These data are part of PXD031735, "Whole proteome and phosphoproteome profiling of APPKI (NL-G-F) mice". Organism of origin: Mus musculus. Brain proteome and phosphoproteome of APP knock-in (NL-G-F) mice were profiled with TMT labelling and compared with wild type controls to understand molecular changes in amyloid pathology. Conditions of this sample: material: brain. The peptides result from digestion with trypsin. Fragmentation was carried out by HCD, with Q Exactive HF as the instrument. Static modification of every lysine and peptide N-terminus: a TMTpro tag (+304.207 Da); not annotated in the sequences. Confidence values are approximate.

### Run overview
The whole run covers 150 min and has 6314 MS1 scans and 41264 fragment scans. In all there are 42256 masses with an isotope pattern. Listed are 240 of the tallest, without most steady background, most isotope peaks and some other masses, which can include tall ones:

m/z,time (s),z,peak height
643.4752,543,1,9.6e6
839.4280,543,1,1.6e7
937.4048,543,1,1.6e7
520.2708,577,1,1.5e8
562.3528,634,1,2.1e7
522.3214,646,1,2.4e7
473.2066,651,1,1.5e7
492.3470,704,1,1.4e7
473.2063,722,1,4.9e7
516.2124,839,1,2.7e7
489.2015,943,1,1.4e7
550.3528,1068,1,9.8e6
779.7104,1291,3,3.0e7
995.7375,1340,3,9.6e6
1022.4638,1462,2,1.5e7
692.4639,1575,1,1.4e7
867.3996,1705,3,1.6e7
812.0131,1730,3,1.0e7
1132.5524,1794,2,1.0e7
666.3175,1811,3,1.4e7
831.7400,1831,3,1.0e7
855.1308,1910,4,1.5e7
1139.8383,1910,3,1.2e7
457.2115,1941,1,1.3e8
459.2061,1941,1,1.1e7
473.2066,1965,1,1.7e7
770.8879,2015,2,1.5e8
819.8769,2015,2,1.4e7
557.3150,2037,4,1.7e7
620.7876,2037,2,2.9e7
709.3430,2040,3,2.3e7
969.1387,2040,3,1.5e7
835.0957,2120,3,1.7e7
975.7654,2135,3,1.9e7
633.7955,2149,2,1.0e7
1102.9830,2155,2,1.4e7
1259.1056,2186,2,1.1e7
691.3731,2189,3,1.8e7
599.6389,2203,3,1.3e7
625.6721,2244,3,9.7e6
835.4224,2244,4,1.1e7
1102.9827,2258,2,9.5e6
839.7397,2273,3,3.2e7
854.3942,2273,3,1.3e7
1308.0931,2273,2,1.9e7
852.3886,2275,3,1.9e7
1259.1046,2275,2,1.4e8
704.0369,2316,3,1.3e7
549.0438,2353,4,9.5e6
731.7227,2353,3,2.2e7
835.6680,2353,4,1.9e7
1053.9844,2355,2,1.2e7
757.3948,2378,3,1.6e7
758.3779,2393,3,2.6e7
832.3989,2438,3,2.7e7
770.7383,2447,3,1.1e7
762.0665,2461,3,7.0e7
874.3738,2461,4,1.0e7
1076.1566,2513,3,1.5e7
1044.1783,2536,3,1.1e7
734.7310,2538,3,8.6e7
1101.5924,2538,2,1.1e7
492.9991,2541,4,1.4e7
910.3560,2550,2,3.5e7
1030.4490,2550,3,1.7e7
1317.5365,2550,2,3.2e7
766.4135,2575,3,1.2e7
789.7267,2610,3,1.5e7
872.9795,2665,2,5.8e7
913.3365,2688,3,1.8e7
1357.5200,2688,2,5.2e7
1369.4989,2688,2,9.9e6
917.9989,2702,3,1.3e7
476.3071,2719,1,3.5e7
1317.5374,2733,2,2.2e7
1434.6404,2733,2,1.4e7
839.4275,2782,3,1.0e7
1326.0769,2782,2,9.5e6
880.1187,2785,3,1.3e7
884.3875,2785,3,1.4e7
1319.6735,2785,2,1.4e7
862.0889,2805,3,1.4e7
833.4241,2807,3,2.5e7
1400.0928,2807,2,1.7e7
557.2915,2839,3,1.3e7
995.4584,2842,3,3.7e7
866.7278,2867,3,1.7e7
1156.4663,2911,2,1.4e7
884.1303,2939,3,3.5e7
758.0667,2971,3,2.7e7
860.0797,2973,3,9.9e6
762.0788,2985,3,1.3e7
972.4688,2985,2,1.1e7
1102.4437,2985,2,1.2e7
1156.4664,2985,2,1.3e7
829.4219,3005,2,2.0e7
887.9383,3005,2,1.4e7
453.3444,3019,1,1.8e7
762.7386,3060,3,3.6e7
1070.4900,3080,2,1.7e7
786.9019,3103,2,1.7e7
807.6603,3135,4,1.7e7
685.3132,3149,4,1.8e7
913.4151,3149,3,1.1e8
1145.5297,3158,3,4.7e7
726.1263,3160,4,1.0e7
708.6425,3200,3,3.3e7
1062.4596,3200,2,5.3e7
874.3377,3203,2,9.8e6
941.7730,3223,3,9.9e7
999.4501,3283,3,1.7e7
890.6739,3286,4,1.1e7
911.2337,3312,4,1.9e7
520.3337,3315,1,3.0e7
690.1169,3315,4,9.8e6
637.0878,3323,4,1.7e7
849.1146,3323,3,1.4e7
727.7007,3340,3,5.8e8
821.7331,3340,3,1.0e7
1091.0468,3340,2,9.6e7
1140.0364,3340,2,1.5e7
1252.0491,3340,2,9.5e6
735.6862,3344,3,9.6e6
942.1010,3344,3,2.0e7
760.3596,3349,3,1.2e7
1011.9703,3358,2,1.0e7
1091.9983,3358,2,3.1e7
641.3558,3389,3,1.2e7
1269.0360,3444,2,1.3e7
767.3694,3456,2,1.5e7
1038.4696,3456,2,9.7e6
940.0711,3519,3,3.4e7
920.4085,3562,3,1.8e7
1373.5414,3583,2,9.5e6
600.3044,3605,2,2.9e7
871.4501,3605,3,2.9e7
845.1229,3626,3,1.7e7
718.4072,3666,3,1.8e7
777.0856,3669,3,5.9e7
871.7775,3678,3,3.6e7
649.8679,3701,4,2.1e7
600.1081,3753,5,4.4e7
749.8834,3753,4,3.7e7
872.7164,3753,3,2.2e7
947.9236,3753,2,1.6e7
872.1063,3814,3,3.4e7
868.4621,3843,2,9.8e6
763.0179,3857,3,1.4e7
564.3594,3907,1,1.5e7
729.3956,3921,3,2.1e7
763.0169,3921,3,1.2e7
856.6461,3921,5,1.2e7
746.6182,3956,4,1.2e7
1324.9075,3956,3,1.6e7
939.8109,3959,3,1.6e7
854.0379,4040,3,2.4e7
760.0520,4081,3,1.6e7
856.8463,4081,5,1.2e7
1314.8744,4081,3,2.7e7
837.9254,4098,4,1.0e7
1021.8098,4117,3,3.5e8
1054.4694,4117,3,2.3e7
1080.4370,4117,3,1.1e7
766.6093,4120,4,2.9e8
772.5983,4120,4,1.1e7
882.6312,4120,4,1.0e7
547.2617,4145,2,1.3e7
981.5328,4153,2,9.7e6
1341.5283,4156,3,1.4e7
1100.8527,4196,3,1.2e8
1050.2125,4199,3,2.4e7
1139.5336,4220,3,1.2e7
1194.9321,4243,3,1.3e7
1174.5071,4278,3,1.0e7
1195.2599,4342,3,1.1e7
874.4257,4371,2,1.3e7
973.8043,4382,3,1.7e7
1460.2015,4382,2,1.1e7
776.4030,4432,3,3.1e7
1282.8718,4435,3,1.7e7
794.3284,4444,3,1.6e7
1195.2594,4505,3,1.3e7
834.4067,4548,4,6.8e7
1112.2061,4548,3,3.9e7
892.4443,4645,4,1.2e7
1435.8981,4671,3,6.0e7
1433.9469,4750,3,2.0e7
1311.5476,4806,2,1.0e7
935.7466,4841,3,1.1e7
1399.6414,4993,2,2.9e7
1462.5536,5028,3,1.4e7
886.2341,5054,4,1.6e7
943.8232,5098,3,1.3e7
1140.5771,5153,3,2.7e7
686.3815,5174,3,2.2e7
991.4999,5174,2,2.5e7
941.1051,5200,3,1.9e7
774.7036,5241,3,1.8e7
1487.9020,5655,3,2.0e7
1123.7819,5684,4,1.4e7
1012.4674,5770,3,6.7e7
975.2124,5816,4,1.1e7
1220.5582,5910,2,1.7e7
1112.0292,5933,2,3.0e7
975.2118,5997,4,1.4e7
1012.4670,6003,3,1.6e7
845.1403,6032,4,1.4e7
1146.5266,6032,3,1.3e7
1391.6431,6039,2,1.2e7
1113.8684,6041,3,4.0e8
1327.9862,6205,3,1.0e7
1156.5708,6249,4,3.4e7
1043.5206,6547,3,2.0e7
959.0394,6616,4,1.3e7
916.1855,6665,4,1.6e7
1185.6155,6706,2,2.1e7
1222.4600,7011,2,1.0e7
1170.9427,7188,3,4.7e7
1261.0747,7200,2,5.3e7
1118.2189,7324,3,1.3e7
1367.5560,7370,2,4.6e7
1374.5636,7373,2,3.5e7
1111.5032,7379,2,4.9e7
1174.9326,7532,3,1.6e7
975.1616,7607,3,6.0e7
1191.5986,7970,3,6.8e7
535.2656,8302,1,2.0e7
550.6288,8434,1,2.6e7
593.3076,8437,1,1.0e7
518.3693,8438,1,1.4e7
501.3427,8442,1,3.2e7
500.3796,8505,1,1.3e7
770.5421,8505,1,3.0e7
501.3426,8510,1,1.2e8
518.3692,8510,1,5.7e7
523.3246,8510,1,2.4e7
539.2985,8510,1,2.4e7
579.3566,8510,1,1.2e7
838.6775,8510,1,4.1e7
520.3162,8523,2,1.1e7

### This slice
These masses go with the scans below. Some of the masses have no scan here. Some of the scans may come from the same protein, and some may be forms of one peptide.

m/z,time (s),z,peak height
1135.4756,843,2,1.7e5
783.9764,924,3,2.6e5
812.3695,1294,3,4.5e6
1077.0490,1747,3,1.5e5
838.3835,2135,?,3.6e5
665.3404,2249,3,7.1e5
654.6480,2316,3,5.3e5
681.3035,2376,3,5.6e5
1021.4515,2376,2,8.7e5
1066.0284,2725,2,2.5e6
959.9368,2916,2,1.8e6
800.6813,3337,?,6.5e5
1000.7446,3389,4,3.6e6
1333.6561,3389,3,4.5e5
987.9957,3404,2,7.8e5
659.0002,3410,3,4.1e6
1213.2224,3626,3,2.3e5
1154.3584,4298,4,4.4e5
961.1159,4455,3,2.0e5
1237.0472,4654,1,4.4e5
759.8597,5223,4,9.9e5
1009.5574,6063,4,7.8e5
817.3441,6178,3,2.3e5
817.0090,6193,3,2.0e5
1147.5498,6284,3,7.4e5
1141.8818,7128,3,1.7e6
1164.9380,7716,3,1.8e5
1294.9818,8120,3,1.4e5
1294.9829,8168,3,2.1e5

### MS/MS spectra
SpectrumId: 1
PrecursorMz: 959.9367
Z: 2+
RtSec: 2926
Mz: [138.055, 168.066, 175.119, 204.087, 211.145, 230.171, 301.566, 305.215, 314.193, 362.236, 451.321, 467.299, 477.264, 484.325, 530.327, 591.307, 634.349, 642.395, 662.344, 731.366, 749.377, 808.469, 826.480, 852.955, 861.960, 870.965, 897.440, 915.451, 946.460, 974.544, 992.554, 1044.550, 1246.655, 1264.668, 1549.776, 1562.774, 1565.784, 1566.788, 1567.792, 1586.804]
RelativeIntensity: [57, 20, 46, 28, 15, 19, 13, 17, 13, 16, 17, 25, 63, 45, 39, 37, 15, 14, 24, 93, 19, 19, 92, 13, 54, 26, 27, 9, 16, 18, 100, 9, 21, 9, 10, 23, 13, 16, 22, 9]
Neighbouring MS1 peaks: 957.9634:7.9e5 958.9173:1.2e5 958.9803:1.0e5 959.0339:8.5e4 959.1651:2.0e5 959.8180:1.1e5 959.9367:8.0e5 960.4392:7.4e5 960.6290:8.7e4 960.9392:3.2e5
First choice: GDNAS[+79.9663]PS[+79.9663]PSGTPLVR
Probability: 55%
Also possible: GDNAS[+79.9663]PSPS[+79.9663]GTPLVR (prob. 25%); GDNASPS[+79.9663]PS[+79.9663]GTPLVR (prob. 15%)
Peak assignments for the first candidate:
y10-H3PO4: 992.554
b5-H3PO4: 731.366
y8: 826.480
b2: 477.264
y1: 175.119
y4: 484.325
b3: 591.307
y4-NH3: 467.299
b4: 662.344
y8-H2O: 808.469
whole tag: 305.215
b1: 362.236
int(PL): 211.145
a4: 634.349
y6: 642.395

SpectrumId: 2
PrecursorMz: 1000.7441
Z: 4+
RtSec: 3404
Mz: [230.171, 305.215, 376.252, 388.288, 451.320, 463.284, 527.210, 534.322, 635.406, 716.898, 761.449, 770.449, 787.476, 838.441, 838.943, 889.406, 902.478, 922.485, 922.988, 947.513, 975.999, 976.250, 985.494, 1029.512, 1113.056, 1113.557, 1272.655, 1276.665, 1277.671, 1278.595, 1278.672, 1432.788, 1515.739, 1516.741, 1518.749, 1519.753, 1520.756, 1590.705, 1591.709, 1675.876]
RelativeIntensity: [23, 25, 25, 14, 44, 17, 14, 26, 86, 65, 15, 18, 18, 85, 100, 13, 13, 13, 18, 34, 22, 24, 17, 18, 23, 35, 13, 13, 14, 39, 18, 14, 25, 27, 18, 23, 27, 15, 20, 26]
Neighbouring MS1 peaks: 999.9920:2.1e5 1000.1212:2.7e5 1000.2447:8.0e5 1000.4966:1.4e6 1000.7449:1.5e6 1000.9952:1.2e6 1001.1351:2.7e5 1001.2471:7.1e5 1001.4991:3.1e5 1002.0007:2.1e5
First choice: ASAPRPPPAPADGADPAPVEESEARPDGEGS[+79.9663]PSK via the M+2 peak
Probability: 90%
Peak assignments:
b15++ M+1: 838.943
y3: 635.406
b15++: 838.441
b12++: 716.898
y1: 451.320
y19-H3PO4++ M+1: 1113.557
y7-H3PO4: 947.513
b15: 1675.876
b3: 534.322
whole tag: 305.215
b1: 376.252
y19-H3PO4++: 1113.056
b17++ M+1: 922.988
b5: 787.476
b5-NH3: 770.449
b2: 463.284
y5-H3PO4: 761.449
b12: 1432.788
int(PADGAD): 527.210
b17++: 922.485

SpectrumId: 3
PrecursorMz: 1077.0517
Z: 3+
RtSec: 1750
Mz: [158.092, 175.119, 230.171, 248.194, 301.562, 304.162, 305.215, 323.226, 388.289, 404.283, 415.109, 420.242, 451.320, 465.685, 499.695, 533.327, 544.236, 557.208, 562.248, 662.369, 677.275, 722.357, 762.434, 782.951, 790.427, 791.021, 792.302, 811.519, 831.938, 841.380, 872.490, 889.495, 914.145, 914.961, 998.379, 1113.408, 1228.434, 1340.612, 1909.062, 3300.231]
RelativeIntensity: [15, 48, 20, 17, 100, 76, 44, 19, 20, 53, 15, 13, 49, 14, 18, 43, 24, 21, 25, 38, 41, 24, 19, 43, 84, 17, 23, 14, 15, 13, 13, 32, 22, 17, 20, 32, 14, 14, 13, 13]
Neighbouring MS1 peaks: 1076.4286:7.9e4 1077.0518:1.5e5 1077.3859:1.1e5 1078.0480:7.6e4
First choice: VEEQVEDS[+79.9663]DDEEDDDS[+79.9663]HDDEEER
Probability: 99%
Peak assignments:
b4: 790.427
y2: 304.162
b1: 404.283
y1: 175.119
whole tag: 305.215
b2: 533.327
y5: 677.275
b3: 662.369
b5: 889.495
y9-H3PO4: 1113.408
y4: 562.248
y4-H2O: 544.236
y6: 792.302
y9-H3PO4++: 557.208
y8-H3PO4: 998.379
a4: 762.434
y8-H3PO4++: 499.695
y1-NH3: 158.092
y10-H3PO4: 1228.434

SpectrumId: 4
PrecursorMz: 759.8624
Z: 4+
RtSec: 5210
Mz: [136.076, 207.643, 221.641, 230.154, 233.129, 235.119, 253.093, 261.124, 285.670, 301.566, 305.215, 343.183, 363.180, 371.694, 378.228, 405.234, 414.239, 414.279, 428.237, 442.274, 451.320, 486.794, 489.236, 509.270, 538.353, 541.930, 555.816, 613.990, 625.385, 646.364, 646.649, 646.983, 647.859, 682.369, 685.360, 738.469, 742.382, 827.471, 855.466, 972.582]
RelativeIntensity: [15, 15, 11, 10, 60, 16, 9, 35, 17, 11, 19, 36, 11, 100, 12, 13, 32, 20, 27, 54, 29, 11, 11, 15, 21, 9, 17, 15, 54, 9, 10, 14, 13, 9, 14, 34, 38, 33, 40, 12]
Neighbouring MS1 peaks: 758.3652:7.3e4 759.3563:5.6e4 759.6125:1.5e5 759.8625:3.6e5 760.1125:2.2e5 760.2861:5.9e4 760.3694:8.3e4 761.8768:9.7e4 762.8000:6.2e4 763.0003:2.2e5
First choice: HQDGLPYIDDS[+79.9663]PSSS[+79.9663]PHLSSK via the M+1 peak
Probability: 45%
Also possible: HQDGLPYIDDS[+79.9663]PSS[+79.9663]SPHLSSK via the M+1 peak (prob. 10%); HQDGLPY[+79.9663]IDDSPSSS[+79.9663]PHLSSK via the M+1 peak (prob. 10%); HQDGLPYIDDSPS[+79.9663]SS[+79.9663]PHLSSK via the M+1 peak (prob. 5%)
Peak assignments for the first candidate:
b4++: 371.694
int(PY-CO): 233.129
b1: 442.274
y3: 625.385
b5: 855.466
b4: 742.382
b3++: 343.183
int(PY): 261.124
y4: 738.469
a5: 827.471
y1: 451.320
b5++: 428.237
y2: 538.353
a1: 414.279
whole tag: 305.215
b2++: 285.670
int(PH): 235.119
imm Y: 136.076
b3: 685.360
y6: 972.582
int(PYID): 489.236
b4-NH3++: 363.180
y6++: 486.794
b1++: 221.641

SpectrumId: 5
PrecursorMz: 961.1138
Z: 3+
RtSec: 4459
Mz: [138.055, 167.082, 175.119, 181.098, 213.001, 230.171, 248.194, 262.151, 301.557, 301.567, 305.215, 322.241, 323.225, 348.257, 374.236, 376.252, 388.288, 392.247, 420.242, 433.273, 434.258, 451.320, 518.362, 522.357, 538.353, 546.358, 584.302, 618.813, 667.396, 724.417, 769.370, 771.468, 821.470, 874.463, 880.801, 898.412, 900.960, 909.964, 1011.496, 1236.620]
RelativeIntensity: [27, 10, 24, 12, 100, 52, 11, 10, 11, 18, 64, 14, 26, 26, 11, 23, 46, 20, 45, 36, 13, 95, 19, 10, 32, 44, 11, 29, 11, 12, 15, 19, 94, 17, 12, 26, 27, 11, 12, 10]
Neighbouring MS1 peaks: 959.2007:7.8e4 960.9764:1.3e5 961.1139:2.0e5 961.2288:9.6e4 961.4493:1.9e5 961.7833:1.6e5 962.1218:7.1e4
First choice: DYGEELRS[+79.9663]PM[+15.9949]TSLT[+79.9663]PGESK
Probability: 65%
Also possible: DYGEELRS[+79.9663]PM[+15.9949]TS[+79.9663]LTPGESK (prob. 20%); DYGEELRS[+79.9663]PM[+15.9949]T[+79.9663]SLTPGESK (prob. 10%)
Peak assignments for the first candidate:
y1: 451.320
y5: 821.470
whole tag: 305.215
b1: 420.242
y2: 538.353
b8-H3PO4++: 618.813
b5: 898.412
a1: 392.247
b4: 769.370
b6: 1011.496
y4: 724.417
y3: 667.396
b7++: 584.302
b8-H3PO4: 1236.620

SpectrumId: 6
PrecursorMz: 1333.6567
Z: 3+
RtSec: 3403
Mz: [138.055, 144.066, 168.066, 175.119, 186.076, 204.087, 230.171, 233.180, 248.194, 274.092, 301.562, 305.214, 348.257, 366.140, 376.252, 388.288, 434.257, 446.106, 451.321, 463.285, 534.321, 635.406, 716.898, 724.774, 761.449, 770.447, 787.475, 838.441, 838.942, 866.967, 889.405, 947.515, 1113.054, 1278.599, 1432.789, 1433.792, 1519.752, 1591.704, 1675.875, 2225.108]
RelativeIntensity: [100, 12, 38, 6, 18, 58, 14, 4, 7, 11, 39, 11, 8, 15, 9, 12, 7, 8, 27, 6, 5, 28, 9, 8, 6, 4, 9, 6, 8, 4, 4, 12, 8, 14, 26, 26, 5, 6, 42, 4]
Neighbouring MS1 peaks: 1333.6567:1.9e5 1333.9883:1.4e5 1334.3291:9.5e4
First choice: ASAPRPPPAPADGADPAPVEESEARPDGEGS[+79.9663]PSK via the M+1 peak
Probability: 90%
Peak assignments:
b15: 1675.875
y3: 635.406
y1: 451.321
b12 M+1: 1433.792
b12: 1432.789
y7-H3PO4: 947.515
whole tag: 305.214
b1: 376.252
b5: 787.475
b12++: 716.898
b15++ M+1: 838.942
y19-H3PO4++: 1113.054
a1: 348.257
b6-NH3++: 434.257
y5-H3PO4: 761.449
b15++: 838.441
b2: 463.285
b3: 534.321
b5-NH3: 770.447
y19-H3PO4: 2225.108

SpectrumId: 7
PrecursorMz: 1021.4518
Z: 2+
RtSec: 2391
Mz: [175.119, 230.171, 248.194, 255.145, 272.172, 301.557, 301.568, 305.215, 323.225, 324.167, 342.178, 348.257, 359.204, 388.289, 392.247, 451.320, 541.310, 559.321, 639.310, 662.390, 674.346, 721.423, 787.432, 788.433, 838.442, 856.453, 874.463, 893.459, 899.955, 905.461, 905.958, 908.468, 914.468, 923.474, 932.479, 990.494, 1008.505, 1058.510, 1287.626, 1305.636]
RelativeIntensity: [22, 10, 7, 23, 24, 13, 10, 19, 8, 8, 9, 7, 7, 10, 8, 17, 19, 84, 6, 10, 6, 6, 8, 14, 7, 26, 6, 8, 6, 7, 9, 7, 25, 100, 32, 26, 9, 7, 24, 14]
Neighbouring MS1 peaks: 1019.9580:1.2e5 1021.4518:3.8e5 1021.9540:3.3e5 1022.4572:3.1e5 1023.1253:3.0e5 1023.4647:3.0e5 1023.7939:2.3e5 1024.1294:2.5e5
First choice: SNRGS[+79.9663]SDS[+79.9663]LDSLSPR
Probability: 95%
Peak assignments:
y5: 559.321
b7-H3PO4: 990.494
y8-H3PO4: 856.453
y2: 272.172
y2-NH3: 255.145
y1: 175.119
y5-H2O: 541.310
whole tag: 305.215
b5-H3PO4: 788.433
b3: 662.390
y3-NH3: 342.178
b1: 392.247
y7: 787.432
y3: 359.204
y10-H3PO4: 1058.510
y6: 674.346

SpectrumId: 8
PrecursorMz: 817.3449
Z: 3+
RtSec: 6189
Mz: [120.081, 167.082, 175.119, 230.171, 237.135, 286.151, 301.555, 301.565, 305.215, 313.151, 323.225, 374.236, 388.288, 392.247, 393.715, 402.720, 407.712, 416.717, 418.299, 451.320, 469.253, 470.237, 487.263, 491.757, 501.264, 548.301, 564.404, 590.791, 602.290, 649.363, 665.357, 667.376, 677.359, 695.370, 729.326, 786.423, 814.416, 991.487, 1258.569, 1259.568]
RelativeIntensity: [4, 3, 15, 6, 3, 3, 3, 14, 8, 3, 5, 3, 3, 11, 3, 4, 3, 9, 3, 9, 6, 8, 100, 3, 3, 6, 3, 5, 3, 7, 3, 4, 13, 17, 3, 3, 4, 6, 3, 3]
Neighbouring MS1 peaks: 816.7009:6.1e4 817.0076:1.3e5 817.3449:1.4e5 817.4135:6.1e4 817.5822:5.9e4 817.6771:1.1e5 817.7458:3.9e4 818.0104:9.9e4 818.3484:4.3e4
First choice: SSS[+79.9663]FHVS[+79.9663]M[+15.9949]DFLEDPSQR via the M+1 peak
Probability: 65%
Also possible: SS[+79.9663]SFHVS[+79.9663]M[+15.9949]DFLEDPSQR via the M+1 peak (prob. 30%)
Peak assignments for the first candidate:
y4: 487.263
b4-H3PO4: 695.370
y1: 175.119
b1: 392.247
b5-H3PO4++: 416.717
whole tag: 305.215
y4-NH3: 470.237
y4-H2O: 469.253
b3-H3PO4: 548.301
y8: 991.487
imm F: 120.081
y5: 602.290
y2-NH3: 286.151
int(HV): 237.135
int(PSQ): 313.151

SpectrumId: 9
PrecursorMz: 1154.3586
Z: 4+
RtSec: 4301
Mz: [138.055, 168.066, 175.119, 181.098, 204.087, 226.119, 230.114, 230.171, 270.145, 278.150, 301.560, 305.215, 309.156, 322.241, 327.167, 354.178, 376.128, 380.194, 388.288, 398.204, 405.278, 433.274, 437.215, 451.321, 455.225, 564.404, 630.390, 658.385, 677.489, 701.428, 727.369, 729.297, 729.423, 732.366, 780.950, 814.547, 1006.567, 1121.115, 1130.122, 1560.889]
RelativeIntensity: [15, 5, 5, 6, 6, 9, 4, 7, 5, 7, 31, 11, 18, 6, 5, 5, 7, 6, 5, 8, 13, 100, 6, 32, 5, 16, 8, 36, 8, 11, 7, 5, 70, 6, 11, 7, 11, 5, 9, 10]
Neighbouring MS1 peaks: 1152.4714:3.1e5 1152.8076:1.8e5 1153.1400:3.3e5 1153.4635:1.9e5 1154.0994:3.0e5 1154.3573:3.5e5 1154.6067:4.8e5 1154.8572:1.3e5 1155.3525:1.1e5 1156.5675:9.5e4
First choice: QPQAPPT[+79.9663]PQQTPATQTQGLPTQAQATPQHQQQHLLK via the M+2 peak
Probability: 40%
Also possible: QPQAPPTPQQT[+79.9663]PATQTQGLPTQAQATPQHQQQHLLK via the M+2 peak (prob. 20%); QPQAPPTPQQTPATQTQGLPTQAQAT[+79.9663]PQHQQQHLLK via the M+2 peak (prob. 15%)
Peak assignments for the first candidate:
b1: 433.274
b4: 729.423
b3: 658.385
y1: 451.321
int(QTP-H2O): 309.156
y2: 564.404
a1: 405.278
b7-H3PO4: 1006.567
a4: 701.428
whole tag: 305.215
y10++: 780.950
y10: 1560.889
int(PQ): 226.119
y3: 677.489
a3: 630.390
int(QTPA): 398.204
y4: 814.547
int(PPT[+79.9663]): 376.128
int(PQQ): 354.178
int(PPT[+79.9663]PQQ): 729.297
int(QTP): 327.167
int(TPA): 270.145
int(PQQT): 455.225
y17-NH3++: 1121.115
int(QT): 230.114

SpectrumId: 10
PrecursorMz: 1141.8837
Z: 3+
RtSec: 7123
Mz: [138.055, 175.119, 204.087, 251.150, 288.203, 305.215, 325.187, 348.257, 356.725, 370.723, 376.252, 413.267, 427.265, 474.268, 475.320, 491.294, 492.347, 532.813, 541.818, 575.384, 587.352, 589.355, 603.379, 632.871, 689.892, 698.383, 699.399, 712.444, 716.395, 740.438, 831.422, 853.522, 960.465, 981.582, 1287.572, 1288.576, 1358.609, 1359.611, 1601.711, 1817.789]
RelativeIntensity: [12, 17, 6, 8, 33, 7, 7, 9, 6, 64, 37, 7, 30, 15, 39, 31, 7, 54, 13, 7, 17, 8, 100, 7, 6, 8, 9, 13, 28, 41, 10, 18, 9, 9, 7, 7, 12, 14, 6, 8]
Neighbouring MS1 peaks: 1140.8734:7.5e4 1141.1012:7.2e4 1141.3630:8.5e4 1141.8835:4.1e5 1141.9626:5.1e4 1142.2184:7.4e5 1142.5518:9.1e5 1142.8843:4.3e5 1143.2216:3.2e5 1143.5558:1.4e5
First choice: AVQHLQT[+79.9663]ISNLSENQASEEEDELGELR
Probability: 80%
Also possible: AVQHLQTIS[+79.9663]NLSENQASEEEDELGELR (prob. 15%)
Peak assignments for the first candidate:
b3: 603.379
b4++: 370.723
b7-H3PO4++: 532.813
b4: 740.438
b2: 475.320
b1: 376.252
y2: 288.203
b6++: 491.294
b5++: 427.265
y6: 716.395
b5: 853.522
y5: 587.352
y1: 175.119
y4: 474.268
y12-H2O M+1: 1359.611
a4: 712.444
y12-H2O: 1358.609
y7: 831.422
a1: 348.257
b6: 981.582
y8: 960.465
b8-H3PO4++: 589.355
y6-H2O: 698.383
int(HL): 251.150
a3: 575.384
whole tag: 305.215
y11-H2O M+1: 1288.576
y11-H2O: 1287.572
b9-H3PO4++: 632.871
b10-H3PO4++: 689.892

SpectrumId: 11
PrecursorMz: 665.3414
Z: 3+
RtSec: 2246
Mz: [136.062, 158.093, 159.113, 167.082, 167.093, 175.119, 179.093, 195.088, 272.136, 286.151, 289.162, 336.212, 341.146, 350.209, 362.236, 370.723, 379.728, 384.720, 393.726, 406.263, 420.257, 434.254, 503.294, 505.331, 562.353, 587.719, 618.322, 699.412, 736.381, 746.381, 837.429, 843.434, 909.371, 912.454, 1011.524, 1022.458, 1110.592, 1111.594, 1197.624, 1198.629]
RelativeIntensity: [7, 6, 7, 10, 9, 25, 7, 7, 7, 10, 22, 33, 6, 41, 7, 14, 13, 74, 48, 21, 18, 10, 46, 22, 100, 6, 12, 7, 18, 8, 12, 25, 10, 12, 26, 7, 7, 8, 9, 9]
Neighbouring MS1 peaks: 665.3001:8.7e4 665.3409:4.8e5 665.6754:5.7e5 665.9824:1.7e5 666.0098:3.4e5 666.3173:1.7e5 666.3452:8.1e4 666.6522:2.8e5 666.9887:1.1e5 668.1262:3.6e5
First choice: TVGHSVVS[+79.9663]PQDTVQR
Probability: 98%
Peak assignments:
b3: 562.353
b5-H2O++: 384.720
b5++: 393.726
y4: 503.294
b4++: 350.209
y9-H3PO4: 1011.524
y1: 175.119
y7: 843.434
b2: 505.331
b1: 406.263
y5: 618.322
y8-H3PO4: 912.454
y2-NH3: 286.151
b6-H2O++: 434.254
y11-H3PO4 M+1: 1198.629
int(GH-CO): 167.093
y11-H3PO4: 1197.624
y10-H3PO4 M+1: 1111.594
y6: 746.381
b4: 699.412
y10-H3PO4: 1110.592
int(GH): 195.088
y1-NH3: 158.093
int(PQD): 341.146

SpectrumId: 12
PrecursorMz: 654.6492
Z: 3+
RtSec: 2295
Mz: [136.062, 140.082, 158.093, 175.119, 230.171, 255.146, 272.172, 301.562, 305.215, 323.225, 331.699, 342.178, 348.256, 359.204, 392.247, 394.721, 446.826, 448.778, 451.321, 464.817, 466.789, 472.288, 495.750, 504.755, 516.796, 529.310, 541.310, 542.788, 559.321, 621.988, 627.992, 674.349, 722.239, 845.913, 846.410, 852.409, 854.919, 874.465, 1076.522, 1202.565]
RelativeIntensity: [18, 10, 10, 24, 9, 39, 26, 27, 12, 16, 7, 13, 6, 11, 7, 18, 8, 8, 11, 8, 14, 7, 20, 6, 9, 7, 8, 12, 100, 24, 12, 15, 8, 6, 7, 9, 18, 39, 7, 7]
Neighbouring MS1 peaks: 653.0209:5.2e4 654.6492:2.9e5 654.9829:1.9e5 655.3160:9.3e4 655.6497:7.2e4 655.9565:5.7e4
Against scan 7, this peptide measures about 79.96 Da lighter. The peaks in common include that scan's b1, y1, y2, y3, y5 and y6.
First choice: SNRGS[+79.9663]SDSLDSLSPR
Probability: 98%
Peak assignments:
y5: 559.321
y2-NH3: 255.146
y8: 874.465
y2: 272.172
y1: 175.119
p-H3PO4+++: 621.988
b7-H3PO4++: 495.750
b5-H3PO4++: 394.721
y6: 674.349
y3-NH3: 342.178
whole tag: 305.215
y3: 359.204
y1-NH3: 158.093
y5-H2O: 541.310
b3++: 331.699
y4: 472.288
b1: 392.247
y10: 1076.522
y12-H3PO4: 1202.565

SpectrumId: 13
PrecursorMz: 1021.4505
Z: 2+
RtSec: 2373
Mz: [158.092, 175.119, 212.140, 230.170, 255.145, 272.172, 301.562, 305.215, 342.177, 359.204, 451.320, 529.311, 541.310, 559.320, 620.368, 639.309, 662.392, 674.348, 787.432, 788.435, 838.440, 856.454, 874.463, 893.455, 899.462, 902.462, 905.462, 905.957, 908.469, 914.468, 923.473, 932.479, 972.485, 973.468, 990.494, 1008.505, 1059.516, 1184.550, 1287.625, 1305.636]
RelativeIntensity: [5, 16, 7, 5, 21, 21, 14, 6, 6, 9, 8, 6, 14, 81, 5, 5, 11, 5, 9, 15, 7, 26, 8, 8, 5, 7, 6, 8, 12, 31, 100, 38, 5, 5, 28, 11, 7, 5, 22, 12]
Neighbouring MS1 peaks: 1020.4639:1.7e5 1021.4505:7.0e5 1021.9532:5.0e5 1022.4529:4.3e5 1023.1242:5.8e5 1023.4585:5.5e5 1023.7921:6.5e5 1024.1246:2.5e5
The same precursor as scan 7 and at about the same time. The peaks in common include that scan's b3, y1, y2, y3, y5, y6 and y7.
First choice: SNRGS[+79.9663]SDS[+79.9663]LDSLSPR
Probability: 70%
Also possible: SNRGSS[+79.9663]DS[+79.9663]LDSLSPR (prob. 20%); S[+79.9663]NRGSSDS[+79.9663]LDSLSPR (prob. 5%)
Peak assignments for the first candidate:
y5: 559.320
b7-H3PO4: 990.494
y8-H3PO4: 856.454
y2-NH3: 255.145
y2: 272.172
y1: 175.119
b5-H3PO4: 788.435
y5-H2O: 541.310
b3: 662.392
y7: 787.432
y3: 359.204
y3-NH3: 342.177
whole tag: 305.215
y1-NH3: 158.092
y6: 674.348

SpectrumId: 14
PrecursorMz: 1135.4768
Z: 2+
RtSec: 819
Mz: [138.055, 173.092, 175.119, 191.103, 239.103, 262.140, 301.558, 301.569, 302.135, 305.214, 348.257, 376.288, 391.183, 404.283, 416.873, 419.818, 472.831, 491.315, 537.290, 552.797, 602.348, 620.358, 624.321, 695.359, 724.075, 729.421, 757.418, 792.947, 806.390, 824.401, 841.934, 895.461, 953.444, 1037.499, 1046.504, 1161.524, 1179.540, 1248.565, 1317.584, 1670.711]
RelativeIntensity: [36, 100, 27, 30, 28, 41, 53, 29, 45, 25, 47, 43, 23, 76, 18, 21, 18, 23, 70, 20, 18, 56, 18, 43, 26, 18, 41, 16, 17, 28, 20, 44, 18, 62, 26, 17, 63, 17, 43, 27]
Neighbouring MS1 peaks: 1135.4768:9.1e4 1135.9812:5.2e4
First choice: VSEHS[+79.9663]S[+79.9663]PEEEASPHQR
Probability: 99%
Peak assignments:
b1: 404.283
y4: 537.290
y10: 1179.540
b3: 620.358
y6: 695.359
a1: 376.288
b4: 757.418
y7: 824.401
y1: 175.119
whole tag: 305.214
b2: 491.315
y8: 953.444
y5: 624.321
b3-H2O: 602.348
a4: 729.421
y11-H3PO4: 1248.565
y7-H2O: 806.390
y10-H2O: 1161.524

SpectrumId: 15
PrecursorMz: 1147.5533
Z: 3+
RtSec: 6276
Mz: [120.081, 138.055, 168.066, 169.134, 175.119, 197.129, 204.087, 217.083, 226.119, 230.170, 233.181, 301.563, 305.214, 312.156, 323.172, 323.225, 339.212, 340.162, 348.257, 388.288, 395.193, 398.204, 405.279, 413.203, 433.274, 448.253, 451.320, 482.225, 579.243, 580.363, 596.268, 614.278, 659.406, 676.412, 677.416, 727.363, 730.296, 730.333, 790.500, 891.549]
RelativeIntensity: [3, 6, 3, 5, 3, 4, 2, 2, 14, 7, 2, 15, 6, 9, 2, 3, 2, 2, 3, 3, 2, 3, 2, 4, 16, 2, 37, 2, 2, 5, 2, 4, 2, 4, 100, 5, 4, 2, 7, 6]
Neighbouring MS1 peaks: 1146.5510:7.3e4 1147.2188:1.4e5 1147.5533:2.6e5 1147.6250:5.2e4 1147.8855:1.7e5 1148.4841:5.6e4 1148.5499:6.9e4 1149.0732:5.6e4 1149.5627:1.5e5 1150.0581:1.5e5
First choice: QSSM[+15.9949]DSEGNFNPQPVDTS[+79.9663]NITIPEK via the M+1 peak
Probability: 25%
Also possible: QSSM[+15.9949]DSEGNFNPQPVDT[+79.9663]SNITIPEK via the M+1 peak (prob. 20%); QSSM[+15.9949]DS[+79.9663]EGNFNPQPVDTSNITIPEK via the M+1 peak (prob. 20%); QSS[+79.9663]M[+15.9949]DSEGNFNPQPVDTSNITIPEK via the M+1 peak (prob. 15%)
Peak assignments for the first candidate:
y3: 677.416
y1: 451.320
b1: 433.274
int(PQ): 226.119
int(PVD): 312.156
y4: 790.500
whole tag: 305.214
y5: 891.549
int(PV-CO): 169.134
y2: 580.363
int(PVDT): 413.203
int(PV): 197.129
imm F: 120.081
int(SE): 217.083
y3++: 339.212
int(PQP): 323.172
int(NPQ): 340.162
a1: 405.279
y3-H2O: 659.406

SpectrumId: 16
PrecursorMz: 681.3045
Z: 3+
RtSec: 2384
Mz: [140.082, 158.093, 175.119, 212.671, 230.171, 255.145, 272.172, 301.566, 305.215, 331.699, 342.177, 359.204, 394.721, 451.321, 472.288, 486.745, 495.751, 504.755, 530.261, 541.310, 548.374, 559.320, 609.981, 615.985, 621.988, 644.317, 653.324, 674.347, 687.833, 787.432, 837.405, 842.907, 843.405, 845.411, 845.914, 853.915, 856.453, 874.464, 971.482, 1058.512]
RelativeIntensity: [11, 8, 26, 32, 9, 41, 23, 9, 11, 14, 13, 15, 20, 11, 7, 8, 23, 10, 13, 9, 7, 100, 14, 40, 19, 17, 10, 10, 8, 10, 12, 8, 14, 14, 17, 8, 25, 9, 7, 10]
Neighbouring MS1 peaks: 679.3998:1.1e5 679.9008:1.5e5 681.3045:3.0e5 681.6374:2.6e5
Same neutral mass as scan 7, in a different charge state and at about the same time. Shared peaks include that scan's y1, y2, y3, y5, y6 and y7.
First choice: SNRGS[+79.9663]SDS[+79.9663]LDSLSPR
Probability: 85%
Also possible: S[+79.9663]NRGSSDS[+79.9663]LDSLSPR (prob. 10%)
Peak assignments for the first candidate:
y5: 559.320
y2-NH3: 255.145
y1: 175.119
y8-H3PO4: 856.453
y2: 272.172
b7-H3PO4++: 495.751
b5-H3PO4++: 394.721
y3: 359.204
b3++: 331.699
y3-NH3: 342.177
whole tag: 305.215
y6: 674.347
y10-H3PO4: 1058.512
y7: 787.432
y5-H2O: 541.310
y1-NH3: 158.093
y4: 472.288
y9-H3PO4: 971.482

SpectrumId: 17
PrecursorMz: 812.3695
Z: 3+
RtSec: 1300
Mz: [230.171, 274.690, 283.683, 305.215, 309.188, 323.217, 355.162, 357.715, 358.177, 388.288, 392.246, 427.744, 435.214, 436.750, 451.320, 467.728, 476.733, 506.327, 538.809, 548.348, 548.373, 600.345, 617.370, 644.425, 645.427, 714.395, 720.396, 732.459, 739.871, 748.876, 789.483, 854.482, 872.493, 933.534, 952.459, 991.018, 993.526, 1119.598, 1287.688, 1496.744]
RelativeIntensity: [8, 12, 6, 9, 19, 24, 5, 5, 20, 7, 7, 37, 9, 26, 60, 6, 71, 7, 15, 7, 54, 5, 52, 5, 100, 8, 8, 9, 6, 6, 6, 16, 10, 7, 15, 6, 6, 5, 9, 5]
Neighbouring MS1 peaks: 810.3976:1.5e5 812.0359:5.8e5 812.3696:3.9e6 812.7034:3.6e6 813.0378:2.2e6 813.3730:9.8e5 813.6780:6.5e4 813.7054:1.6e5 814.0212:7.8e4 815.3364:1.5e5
First choice: SREEEWDPEY[+79.9663]T[+79.9663]PK via the M+1 peak
Probability: 25%
Peak assignments:
y1: 451.320
y2: 548.373
y2++: 274.690
whole tag: 305.215
b1: 392.246
b2: 548.348

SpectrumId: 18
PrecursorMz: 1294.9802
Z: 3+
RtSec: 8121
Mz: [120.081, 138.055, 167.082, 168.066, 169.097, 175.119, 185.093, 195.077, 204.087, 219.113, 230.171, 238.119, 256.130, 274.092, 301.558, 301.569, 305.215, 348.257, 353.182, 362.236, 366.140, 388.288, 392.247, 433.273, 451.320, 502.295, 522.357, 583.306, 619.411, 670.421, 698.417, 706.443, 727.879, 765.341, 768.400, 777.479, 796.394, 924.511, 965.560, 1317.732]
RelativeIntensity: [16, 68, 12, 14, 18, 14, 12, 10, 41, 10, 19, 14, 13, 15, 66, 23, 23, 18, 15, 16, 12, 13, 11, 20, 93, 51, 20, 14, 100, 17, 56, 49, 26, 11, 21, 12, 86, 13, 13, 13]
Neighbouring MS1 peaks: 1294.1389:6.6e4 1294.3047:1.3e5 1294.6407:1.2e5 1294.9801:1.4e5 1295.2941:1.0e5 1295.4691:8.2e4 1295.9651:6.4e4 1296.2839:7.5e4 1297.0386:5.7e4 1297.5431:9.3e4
First choice: GAS[+79.9663]PVPESSLTADLLS[+79.9663]VDAFAAPSPASTASPAK via the M+2 peak
Probability: 25%
Also possible: GAS[+79.9663]PVPES[+79.9663]SLTADLLSVDAFAAPSPASTASPAK via the M+2 peak (prob. 25%); GAS[+79.9663]PVPESS[+79.9663]LTADLLSVDAFAAPSPASTASPAK via the M+2 peak (prob. 20%); GAS[+79.9663]PVPESSLT[+79.9663]ADLLSVDAFAAPSPASTASPAK via the M+2 peak (prob. 15%)
Peak assignments for the first candidate:
y3: 619.411
y1: 451.320
b5: 796.394
b5-H3PO4: 698.417
b3-H3PO4: 502.295
y4: 706.443
whole tag: 305.215
a5: 768.400
y2: 522.357
b2: 433.273
int(AP): 169.097
b1: 362.236
imm F: 120.081
int(APSP): 353.182
int(APS-H2O): 238.119
int(APS): 256.130
b7-H3PO4: 924.511
y11: 1317.732
y7: 965.560
y5: 777.479
int(PS-H2O): 167.082
int(PS): 185.093
int(AF): 219.113

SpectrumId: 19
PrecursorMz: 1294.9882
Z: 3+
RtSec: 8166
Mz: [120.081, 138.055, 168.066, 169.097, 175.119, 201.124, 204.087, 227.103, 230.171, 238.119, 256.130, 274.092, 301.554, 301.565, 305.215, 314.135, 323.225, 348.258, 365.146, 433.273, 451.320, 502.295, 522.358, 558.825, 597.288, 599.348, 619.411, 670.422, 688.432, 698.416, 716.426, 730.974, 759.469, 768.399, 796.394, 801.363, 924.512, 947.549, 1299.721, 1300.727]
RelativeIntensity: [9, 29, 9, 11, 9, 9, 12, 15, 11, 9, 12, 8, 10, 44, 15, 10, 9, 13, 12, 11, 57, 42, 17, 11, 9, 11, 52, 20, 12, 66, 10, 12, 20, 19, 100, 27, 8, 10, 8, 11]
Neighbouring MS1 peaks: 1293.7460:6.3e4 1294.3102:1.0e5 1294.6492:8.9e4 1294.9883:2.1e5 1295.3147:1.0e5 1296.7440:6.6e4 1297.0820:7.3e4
First choice: GAS[+79.9663]PVPESSLTADLLSVDAFAAPSPASTAS[+79.9663]PAK via the M+2 peak
Probability: 90%
Peak assignments:
b5: 796.394
b5-H3PO4: 698.416
y1: 451.320
y3: 619.411
b3-H3PO4: 502.295
y5-H3PO4: 759.469
y4-H2O: 768.399
y2: 522.358
whole tag: 305.215
int(PE): 227.103
y4-H3PO4: 688.432
int(APS): 256.130
y11-H3PO4 M+1: 1300.727
b4-H3PO4: 599.348
b2: 433.273
int(AP): 169.097
y7-H3PO4: 947.549
int(PES): 314.135
int(PVPESS): 597.288
imm F: 120.081
int(SL): 201.124
int(APS-H2O): 238.119
y11-H3PO4: 1299.721
b7-H3PO4: 924.512

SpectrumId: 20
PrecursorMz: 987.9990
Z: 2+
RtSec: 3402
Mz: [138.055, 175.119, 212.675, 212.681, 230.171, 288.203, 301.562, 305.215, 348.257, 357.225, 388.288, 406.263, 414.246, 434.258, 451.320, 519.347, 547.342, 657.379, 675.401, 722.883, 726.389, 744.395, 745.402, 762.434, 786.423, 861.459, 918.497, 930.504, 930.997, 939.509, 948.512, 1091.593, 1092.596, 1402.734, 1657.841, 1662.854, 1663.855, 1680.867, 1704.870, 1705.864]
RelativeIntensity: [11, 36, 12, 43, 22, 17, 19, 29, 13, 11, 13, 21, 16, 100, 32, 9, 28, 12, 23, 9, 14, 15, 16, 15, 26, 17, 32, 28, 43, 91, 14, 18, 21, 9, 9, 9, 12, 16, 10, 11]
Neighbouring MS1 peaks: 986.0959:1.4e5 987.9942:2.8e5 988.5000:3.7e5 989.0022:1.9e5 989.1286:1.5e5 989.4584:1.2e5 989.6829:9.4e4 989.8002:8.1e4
First choice: EIQSITDESRGS[+79.9663]IR
Probability: 95%
Also possible: EIQSITDES[+79.9663]RGSIR (prob. 5%)
Peak assignments for the first candidate:
b1: 434.258
y1: 175.119
whole tag: 305.215
b2: 547.342
y7-H3PO4: 786.423
b3: 675.401
b7 M+1: 1092.596
a1: 406.263
b7: 1091.593
y2: 288.203
b4-NH3: 745.402
y4-H3PO4: 414.246
b4: 762.434
y3-H3PO4: 357.225
a2: 519.347

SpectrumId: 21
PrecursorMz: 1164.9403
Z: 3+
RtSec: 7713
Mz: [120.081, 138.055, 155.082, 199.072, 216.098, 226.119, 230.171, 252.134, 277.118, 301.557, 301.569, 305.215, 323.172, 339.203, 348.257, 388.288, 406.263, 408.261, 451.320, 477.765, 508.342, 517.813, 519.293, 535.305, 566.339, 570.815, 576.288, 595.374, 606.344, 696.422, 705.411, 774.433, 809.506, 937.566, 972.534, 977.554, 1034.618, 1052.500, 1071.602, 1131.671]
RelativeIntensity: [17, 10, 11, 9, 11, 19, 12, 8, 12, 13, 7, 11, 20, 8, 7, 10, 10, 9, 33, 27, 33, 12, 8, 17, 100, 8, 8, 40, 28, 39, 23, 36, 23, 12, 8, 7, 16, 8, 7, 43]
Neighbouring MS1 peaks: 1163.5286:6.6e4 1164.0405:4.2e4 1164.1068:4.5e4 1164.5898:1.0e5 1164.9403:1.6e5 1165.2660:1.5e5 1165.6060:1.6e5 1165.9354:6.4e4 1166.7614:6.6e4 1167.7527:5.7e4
First choice: TEAVS[+79.9663]PTVSQLSAVFENSEPPGALTSGK via the M+1 peak
Probability: 95%
Peak assignments:
y9++: 566.339
y9: 1131.671
y3: 595.374
y4: 696.422
b5-H3PO4: 774.433
y2: 508.342
y1: 451.320
b3: 606.344
b4: 705.411
y5: 809.506
int(PPGA): 323.172
int(PGA): 226.119
b2: 535.305
imm F: 120.081
y8: 1034.618
y8++: 517.813
y7: 937.566
int(FE): 277.118
int(PG): 155.082
whole tag: 305.215
int(SQ): 216.098
b1: 406.263
b7-H3PO4: 972.534
int(PGAL): 339.203
int(PPG): 252.134
b7-H2O: 1052.500
b8-H3PO4: 1071.602

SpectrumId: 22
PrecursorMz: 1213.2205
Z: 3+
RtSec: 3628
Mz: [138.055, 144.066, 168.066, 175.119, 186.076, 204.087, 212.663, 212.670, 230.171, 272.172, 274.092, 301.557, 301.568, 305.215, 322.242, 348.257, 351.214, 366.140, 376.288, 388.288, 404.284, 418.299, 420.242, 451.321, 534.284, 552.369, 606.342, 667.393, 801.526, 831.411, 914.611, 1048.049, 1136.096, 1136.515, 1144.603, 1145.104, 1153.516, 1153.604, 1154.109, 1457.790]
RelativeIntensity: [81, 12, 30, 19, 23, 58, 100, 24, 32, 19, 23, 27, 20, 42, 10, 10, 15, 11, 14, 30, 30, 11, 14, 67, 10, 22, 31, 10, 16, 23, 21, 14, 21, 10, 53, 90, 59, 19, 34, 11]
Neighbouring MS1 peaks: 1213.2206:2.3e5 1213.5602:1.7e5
First choice: VSDSESEDPPRPQ[+0.9840]AS[+79.9663]DS[+79.9663]ESEELPKPR
Probability: 30%
Also possible: VSDSESEDPPRPQAS[+79.9663]DSES[+79.9663]EELPKPR via the M+1 peak (prob. 20%); VSDSESEDPPRPQAS[+79.9663]DS[+79.9663]ESEELPKPR via the M+1 peak (prob. 15%); VSDS[+79.9663]ESEDPPRPQASDSES[+79.9663]EELPKPR via the M+1 peak (prob. 5%)
Peak assignments for the first candidate:
b8: 1153.516
whole tag: 305.215
b3: 606.342
b1: 404.284
y5: 914.611
y2: 272.172
y1: 175.119
y4: 801.526
a1: 376.288
y10-H3PO4: 1457.790

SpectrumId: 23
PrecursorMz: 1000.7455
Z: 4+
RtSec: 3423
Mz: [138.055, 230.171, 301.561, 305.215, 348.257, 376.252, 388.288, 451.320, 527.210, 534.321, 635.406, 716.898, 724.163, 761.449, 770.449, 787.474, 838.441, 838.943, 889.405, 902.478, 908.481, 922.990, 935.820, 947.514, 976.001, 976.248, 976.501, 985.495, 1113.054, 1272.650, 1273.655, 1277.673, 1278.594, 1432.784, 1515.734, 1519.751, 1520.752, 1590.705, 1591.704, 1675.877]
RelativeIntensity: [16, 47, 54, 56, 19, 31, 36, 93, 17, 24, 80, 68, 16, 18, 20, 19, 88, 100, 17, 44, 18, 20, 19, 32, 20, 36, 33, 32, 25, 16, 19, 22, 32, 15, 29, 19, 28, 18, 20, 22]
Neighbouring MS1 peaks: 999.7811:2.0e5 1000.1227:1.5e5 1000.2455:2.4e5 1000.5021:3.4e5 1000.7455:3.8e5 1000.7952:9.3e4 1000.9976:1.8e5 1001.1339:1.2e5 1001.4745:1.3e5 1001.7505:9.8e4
First choice: ASAPRPPPAPADGADPAPVEESEARPDGEGS[+79.9663]PSK via the M+2 peak
Probability: 90%
Peak assignments:
b15++ M+1: 838.943
y1: 451.320
b15++: 838.441
y3: 635.406
b12++: 716.898
whole tag: 305.215
y7-H3PO4: 947.514
b1: 376.252
y19-H3PO4++: 1113.054
b3: 534.321
b15: 1675.877
b5-NH3: 770.449
b5: 787.474
a1: 348.257
y5-H3PO4: 761.449
int(PADGAD): 527.210
b12: 1432.784

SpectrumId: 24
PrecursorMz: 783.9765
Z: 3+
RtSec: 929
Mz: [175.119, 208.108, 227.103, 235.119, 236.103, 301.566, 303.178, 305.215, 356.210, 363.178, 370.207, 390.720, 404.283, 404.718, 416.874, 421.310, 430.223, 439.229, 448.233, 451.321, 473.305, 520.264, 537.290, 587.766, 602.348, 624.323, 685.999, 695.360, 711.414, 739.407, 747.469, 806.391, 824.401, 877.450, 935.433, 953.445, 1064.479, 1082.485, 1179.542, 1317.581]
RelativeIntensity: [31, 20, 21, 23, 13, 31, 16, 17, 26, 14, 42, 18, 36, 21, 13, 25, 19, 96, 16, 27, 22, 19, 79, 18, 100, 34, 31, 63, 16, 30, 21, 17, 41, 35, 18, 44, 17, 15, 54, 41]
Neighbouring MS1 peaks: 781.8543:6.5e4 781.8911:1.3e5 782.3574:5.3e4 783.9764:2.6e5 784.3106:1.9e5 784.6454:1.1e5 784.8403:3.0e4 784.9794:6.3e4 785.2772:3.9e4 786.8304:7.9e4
Against scan 14, this peptide measures about 79.97 Da heavier. Shared peaks include that scan's b1, y1, y4, y5, y6, y7, y8 and y10.
First choice: VS[+79.9663]EHS[+79.9663]S[+79.9663]PEEEASPHQR
Probability: 95%
Peak assignments:
b3-H3PO4: 602.348
y4: 537.290
y6: 695.360
y10: 1179.542
y8: 953.445
b4-H3PO4++: 370.207
y7: 824.401
b1: 404.283
y5: 624.323
y1: 175.119
b4-H3PO4: 739.407
int(PH): 235.119
b2-H3PO4: 473.305
int(PE): 227.103
y4-NH3: 520.264
y8-H2O: 935.433
whole tag: 305.215
y7-H2O: 806.391
y9-H2O: 1064.479
y2: 303.178
y9: 1082.485
int(PHQ): 363.178

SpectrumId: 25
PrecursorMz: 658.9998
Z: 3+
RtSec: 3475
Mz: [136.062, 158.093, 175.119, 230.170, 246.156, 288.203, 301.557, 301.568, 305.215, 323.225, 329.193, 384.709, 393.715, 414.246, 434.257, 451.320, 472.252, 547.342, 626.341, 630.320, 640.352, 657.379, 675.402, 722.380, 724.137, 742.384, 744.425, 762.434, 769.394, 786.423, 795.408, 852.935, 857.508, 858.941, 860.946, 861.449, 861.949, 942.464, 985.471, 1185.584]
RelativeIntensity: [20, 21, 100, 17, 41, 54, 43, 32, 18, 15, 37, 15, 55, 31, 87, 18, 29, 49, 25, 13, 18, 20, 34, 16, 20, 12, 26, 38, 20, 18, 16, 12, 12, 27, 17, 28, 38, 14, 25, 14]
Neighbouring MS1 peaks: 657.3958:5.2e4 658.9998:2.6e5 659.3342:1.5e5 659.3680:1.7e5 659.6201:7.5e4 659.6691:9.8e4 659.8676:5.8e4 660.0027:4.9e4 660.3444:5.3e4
Same neutral mass as scan 20, in a different charge state. The peaks in common include scan 20's b1, b2, b3, b4, y1 and y2.
First choice: EIQSITDESRGS[+79.9663]IR
Probability: 95%
Peak assignments:
y1: 175.119
b1: 434.257
y7-H3PO4++: 393.715
y2: 288.203
b2: 547.342
b4: 762.434
y6-H3PO4++: 329.193
b3: 675.402
y4-H3PO4: 414.246
b4-H2O: 744.425
p-H3PO4+++: 626.341
y1-NH3: 158.093
whole tag: 305.215
y7-H3PO4: 786.423
b12-H3PO4++: 795.408
y13-H3PO4++: 722.380
b5-H2O: 857.508

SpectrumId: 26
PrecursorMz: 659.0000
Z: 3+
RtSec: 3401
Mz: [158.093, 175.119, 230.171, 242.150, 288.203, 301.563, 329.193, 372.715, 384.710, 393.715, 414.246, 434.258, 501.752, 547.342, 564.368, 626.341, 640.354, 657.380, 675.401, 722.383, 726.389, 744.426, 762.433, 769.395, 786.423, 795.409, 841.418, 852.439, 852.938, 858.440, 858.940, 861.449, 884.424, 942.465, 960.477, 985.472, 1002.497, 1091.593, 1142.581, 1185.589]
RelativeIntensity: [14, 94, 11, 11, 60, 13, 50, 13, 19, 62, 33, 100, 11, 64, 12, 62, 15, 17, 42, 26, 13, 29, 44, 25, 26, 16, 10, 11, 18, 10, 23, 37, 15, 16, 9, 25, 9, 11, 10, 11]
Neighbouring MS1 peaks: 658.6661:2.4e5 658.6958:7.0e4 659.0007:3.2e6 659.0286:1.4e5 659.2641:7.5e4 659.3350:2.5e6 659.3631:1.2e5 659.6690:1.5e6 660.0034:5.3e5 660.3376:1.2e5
The same precursor as scan 25. Recurring here: scan 25's b1, b2, b3, b4, y1 and y2.
First choice: EIQSITDESRGS[+79.9663]IR
Probability: 95%
Peak assignments:
b1: 434.258
y1: 175.119
b2: 547.342
y7-H3PO4++: 393.715
p-H3PO4+++: 626.341
y2: 288.203
y6-H3PO4++: 329.193
b4: 762.433
b3: 675.401
y4-H3PO4: 414.246
b4-H2O: 744.426
y7-H3PO4: 786.423
y13-H3PO4++: 722.383
b12-H3PO4++: 795.409
y1-NH3: 158.093
b7: 1091.593
int(IQ): 242.150
y9-H3PO4++: 501.752
y9-H3PO4: 1002.497

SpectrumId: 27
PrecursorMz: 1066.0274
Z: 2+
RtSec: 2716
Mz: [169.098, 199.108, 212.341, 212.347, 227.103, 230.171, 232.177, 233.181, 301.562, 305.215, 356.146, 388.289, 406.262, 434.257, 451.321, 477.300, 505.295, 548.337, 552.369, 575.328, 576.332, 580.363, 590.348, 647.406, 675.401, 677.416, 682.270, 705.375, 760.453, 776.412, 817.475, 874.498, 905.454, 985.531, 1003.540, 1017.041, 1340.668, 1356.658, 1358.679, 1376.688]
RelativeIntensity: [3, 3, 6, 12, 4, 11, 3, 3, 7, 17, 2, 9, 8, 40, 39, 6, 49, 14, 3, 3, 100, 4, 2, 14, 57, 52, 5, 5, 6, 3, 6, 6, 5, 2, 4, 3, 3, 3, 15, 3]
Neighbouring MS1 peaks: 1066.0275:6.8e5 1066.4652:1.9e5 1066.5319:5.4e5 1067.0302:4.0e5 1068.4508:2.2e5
First choice: EAAVPEEEGGT[+79.9663]PEK
Probability: 99%
Peak assignments:
b3: 576.332
b4: 675.401
y3: 677.416
b2: 505.295
b1: 434.257
y1: 451.321
whole tag: 305.215
y10-H3PO4: 1358.679
a3: 548.337
a4: 647.406
a1: 406.262
y5-H3PO4: 817.475
y4-H3PO4: 760.453
a2: 477.300
y6-H3PO4: 874.498
y7-H3PO4: 1003.540
y2: 580.363
int(PE): 227.103
int(PE-CO): 199.108
p-H3PO4++: 1017.041
b11-H3PO4: 1356.658
int(PEE): 356.146

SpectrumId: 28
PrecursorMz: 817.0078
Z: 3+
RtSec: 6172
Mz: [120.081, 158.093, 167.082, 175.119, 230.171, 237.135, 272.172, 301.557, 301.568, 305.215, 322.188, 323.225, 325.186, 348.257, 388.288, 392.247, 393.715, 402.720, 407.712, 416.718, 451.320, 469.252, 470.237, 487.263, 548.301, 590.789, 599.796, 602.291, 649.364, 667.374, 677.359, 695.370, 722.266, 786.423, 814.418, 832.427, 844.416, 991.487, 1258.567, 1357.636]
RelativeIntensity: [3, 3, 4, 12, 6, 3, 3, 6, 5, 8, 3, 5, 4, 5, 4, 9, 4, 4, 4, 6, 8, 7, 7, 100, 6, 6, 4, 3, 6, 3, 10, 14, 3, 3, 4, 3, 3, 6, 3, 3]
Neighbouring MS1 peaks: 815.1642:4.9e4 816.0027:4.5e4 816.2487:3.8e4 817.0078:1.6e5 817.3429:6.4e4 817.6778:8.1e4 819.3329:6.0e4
First choice: SSS[+79.9663]FHVS[+79.9663]M[+15.9949]DFLEDPSQR
Probability: 60%
Also possible: SS[+79.9663]SFHVS[+79.9663]M[+15.9949]DFLEDPSQR (prob. 35%)
Peak assignments for the first candidate:
y4: 487.263
b4-H3PO4: 695.370
y1: 175.119
b1: 392.247
whole tag: 305.215
y4-H2O: 469.252
y4-NH3: 470.237
b5-H3PO4++: 416.718
b3-H3PO4: 548.301
y8: 991.487
int(HV): 237.135
b5-H3PO4: 832.427
imm F: 120.081
y7: 844.416
y5: 602.291
y1-NH3: 158.093

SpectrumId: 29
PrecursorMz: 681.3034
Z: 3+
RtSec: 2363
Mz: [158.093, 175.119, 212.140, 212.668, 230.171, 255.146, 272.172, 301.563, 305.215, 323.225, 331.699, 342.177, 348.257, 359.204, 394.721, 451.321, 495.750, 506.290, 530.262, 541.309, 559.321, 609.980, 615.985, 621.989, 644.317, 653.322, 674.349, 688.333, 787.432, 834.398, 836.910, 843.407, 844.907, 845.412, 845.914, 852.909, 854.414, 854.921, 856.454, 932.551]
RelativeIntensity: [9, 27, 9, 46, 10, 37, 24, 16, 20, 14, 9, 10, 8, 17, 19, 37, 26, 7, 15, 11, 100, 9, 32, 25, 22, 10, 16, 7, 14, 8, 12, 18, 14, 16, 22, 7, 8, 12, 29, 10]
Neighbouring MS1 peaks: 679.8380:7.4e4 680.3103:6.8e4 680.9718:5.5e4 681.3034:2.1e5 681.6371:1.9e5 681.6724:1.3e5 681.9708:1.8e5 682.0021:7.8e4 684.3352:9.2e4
The same neutral mass as scan 7, in a different charge state and at about the same time. Shared peaks include scan 7's y1, y2, y3, y5, y6 and y7.
First choice: SNRGS[+79.9663]SDS[+79.9663]LDSLSPR
Probability: 90%
Also possible: SNRGSS[+79.9663]DS[+79.9663]LDSLSPR (prob. 5%)
Peak assignments for the first candidate:
y5: 559.321
y2-NH3: 255.146
y8-H3PO4: 856.454
y1: 175.119
b7-H3PO4++: 495.750
y2: 272.172
whole tag: 305.215
b5-H3PO4++: 394.721
y3: 359.204
y6: 674.349
y7: 787.432
y5-H2O: 541.309
y3-NH3: 342.177
y1-NH3: 158.093
b3++: 331.699
b2: 506.290

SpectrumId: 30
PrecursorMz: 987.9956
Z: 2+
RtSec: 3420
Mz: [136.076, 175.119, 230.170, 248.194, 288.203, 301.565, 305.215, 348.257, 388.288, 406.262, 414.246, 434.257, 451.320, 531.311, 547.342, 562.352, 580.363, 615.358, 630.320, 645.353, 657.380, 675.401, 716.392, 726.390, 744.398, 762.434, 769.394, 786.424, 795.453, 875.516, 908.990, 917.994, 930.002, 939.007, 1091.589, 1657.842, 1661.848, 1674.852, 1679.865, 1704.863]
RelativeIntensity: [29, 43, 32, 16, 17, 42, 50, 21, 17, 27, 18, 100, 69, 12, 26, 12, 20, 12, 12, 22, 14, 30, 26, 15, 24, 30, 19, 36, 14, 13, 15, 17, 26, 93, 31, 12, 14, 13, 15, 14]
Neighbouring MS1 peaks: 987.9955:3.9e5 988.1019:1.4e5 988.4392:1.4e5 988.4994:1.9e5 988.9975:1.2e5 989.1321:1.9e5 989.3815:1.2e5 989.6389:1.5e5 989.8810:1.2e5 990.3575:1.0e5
Same neutral mass as scan 25, in a different charge state. The peaks in common include scan 25's b1, b2, b3, b4, y1 and y2.
First choice: EIQSITDESRGS[+79.9663]IR
Probability: 85%
Also possible: EIQSITDES[+79.9663]RGSIR (prob. 15%)
Peak assignments for the first candidate:
b1: 434.257
p-H3PO4++: 939.007
whole tag: 305.215
y1: 175.119
y7-H3PO4: 786.424
b7: 1091.589
b3: 675.401
b4: 762.434
a1: 406.262
b2: 547.342
y4-H3PO4: 414.246
y2: 288.203
b5: 875.516

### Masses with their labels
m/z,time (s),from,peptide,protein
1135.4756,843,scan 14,VSEHS[+79.9663]S[+79.9663]PEEEASPHQR,Ppp1r1b
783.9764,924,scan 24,VS[+79.9663]EHS[+79.9663]S[+79.9663]PEEEASPHQR,Ppp1r1b
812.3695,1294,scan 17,SREEEWDPEY[+79.9663]T[+79.9663]PK via the M+1 peak (only a guess),"Thrap3, if the peptide is right"
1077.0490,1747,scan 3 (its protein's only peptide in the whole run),VEEQVEDS[+79.9663]DDEEDDDS[+79.9663]HDDEEER,Rbm28 (rests on one peptide)
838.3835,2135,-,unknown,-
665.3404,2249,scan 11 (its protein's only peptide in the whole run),TVGHSVVS[+79.9663]PQDTVQR,Pmm1 (rests on one peptide)
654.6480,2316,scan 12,SNRGS[+79.9663]SDSLDSLSPR,Ppp1r9a
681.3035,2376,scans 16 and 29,SNRGS[+79.9663]SDS[+79.9663]LDSLSPR (site uncertain),Ppp1r9a
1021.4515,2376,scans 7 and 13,SNRGS[+79.9663]SDS[+79.9663]LDSLSPR,Ppp1r9a
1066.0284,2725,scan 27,EAAVPEEEGGT[+79.9663]PEK,Ryr2
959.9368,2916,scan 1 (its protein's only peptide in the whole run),GDNAS[+79.9663]PS[+79.9663]PSGTPLVR (site uncertain),Skic2 (rests on one peptide)
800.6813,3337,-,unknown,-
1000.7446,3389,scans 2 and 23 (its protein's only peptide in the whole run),ASAPRPPPAPADGADPAPVEESEARPDGEGS[+79.9663]PSK via the M+2 peak,Bcr (rests on one peptide)
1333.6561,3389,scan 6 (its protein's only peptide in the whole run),ASAPRPPPAPADGADPAPVEESEARPDGEGS[+79.9663]PSK via the M+1 peak,Bcr (rests on one peptide)
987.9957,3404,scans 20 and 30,EIQSITDESRGS[+79.9663]IR (site uncertain),Slc12a5
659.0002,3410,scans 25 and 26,EIQSITDESRGS[+79.9663]IR,Slc12a5
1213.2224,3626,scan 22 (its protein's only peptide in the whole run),VSDSESEDPPRPQ[+0.9840]AS[+79.9663]DS[+79.9663]ESEELPKPR (only a guess),"Iws1, if the peptide is right (rests on one peptide)"
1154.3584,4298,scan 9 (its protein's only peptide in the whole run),QPQAPPT[+79.9663]PQQTPATQTQGLPTQAQATPQHQQQHLLK via the M+2 peak (only a guess),"Aak1, if the peptide is right (rests on one peptide)"
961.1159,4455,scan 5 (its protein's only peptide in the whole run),DYGEELRS[+79.9663]PM[+15.9949]TSLT[+79.9663]PGESK (site uncertain),Syt11 (rests on one peptide)
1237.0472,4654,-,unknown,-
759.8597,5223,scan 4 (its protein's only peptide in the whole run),HQDGLPYIDDS[+79.9663]PSSS[+79.9663]PHLSSK via the M+1 peak (only a guess),"Bcr, if the peptide is right (rests on one peptide)"
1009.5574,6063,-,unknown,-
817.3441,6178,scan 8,SSS[+79.9663]FHVS[+79.9663]M[+15.9949]DFLEDPSQR via the M+1 peak (site uncertain),Scn1a
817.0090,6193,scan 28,SSS[+79.9663]FHVS[+79.9663]M[+15.9949]DFLEDPSQR (site uncertain),Scn1a
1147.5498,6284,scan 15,QSSM[+15.9949]DSEGNFNPQPVDTS[+79.9663]NITIPEK via the M+1 peak (only a guess),"Ryr2, if the peptide is right"
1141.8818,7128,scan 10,AVQHLQT[+79.9663]ISNLSENQASEEEDELGELR (site uncertain),Ppp1r1b
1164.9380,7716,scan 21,TEAVS[+79.9663]PTVSQLSAVFENSEPPGALTSGK via the M+1 peak,Ppp1r9a
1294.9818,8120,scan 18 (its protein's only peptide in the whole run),GAS[+79.9663]PVPESSLTADLLS[+79.9663]VDAFAAPSPASTASPAK via the M+2 peak (site uncertain),Snap91 (rests on one peptide)
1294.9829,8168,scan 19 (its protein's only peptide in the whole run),GAS[+79.9663]PVPESSLTADLLSVDAFAAPSPASTAS[+79.9663]PAK via the M+2 peak,Snap91 (rests on one peptide)

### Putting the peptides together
- Scans 7, 12, 13, 16, 21 and 29: 2 peptides of Neurabin-1 (Ppp1r9a, H3BJD6). These scans cover residues 180-222 of its 1292 residues.
- Scans 10, 14 and 24: 2 peptides of Protein phosphatase 1 regulatory subunit 1B (Ppp1r1b, Q60829). These scans cover residues 41-56 and 81-107 of its 194 residues.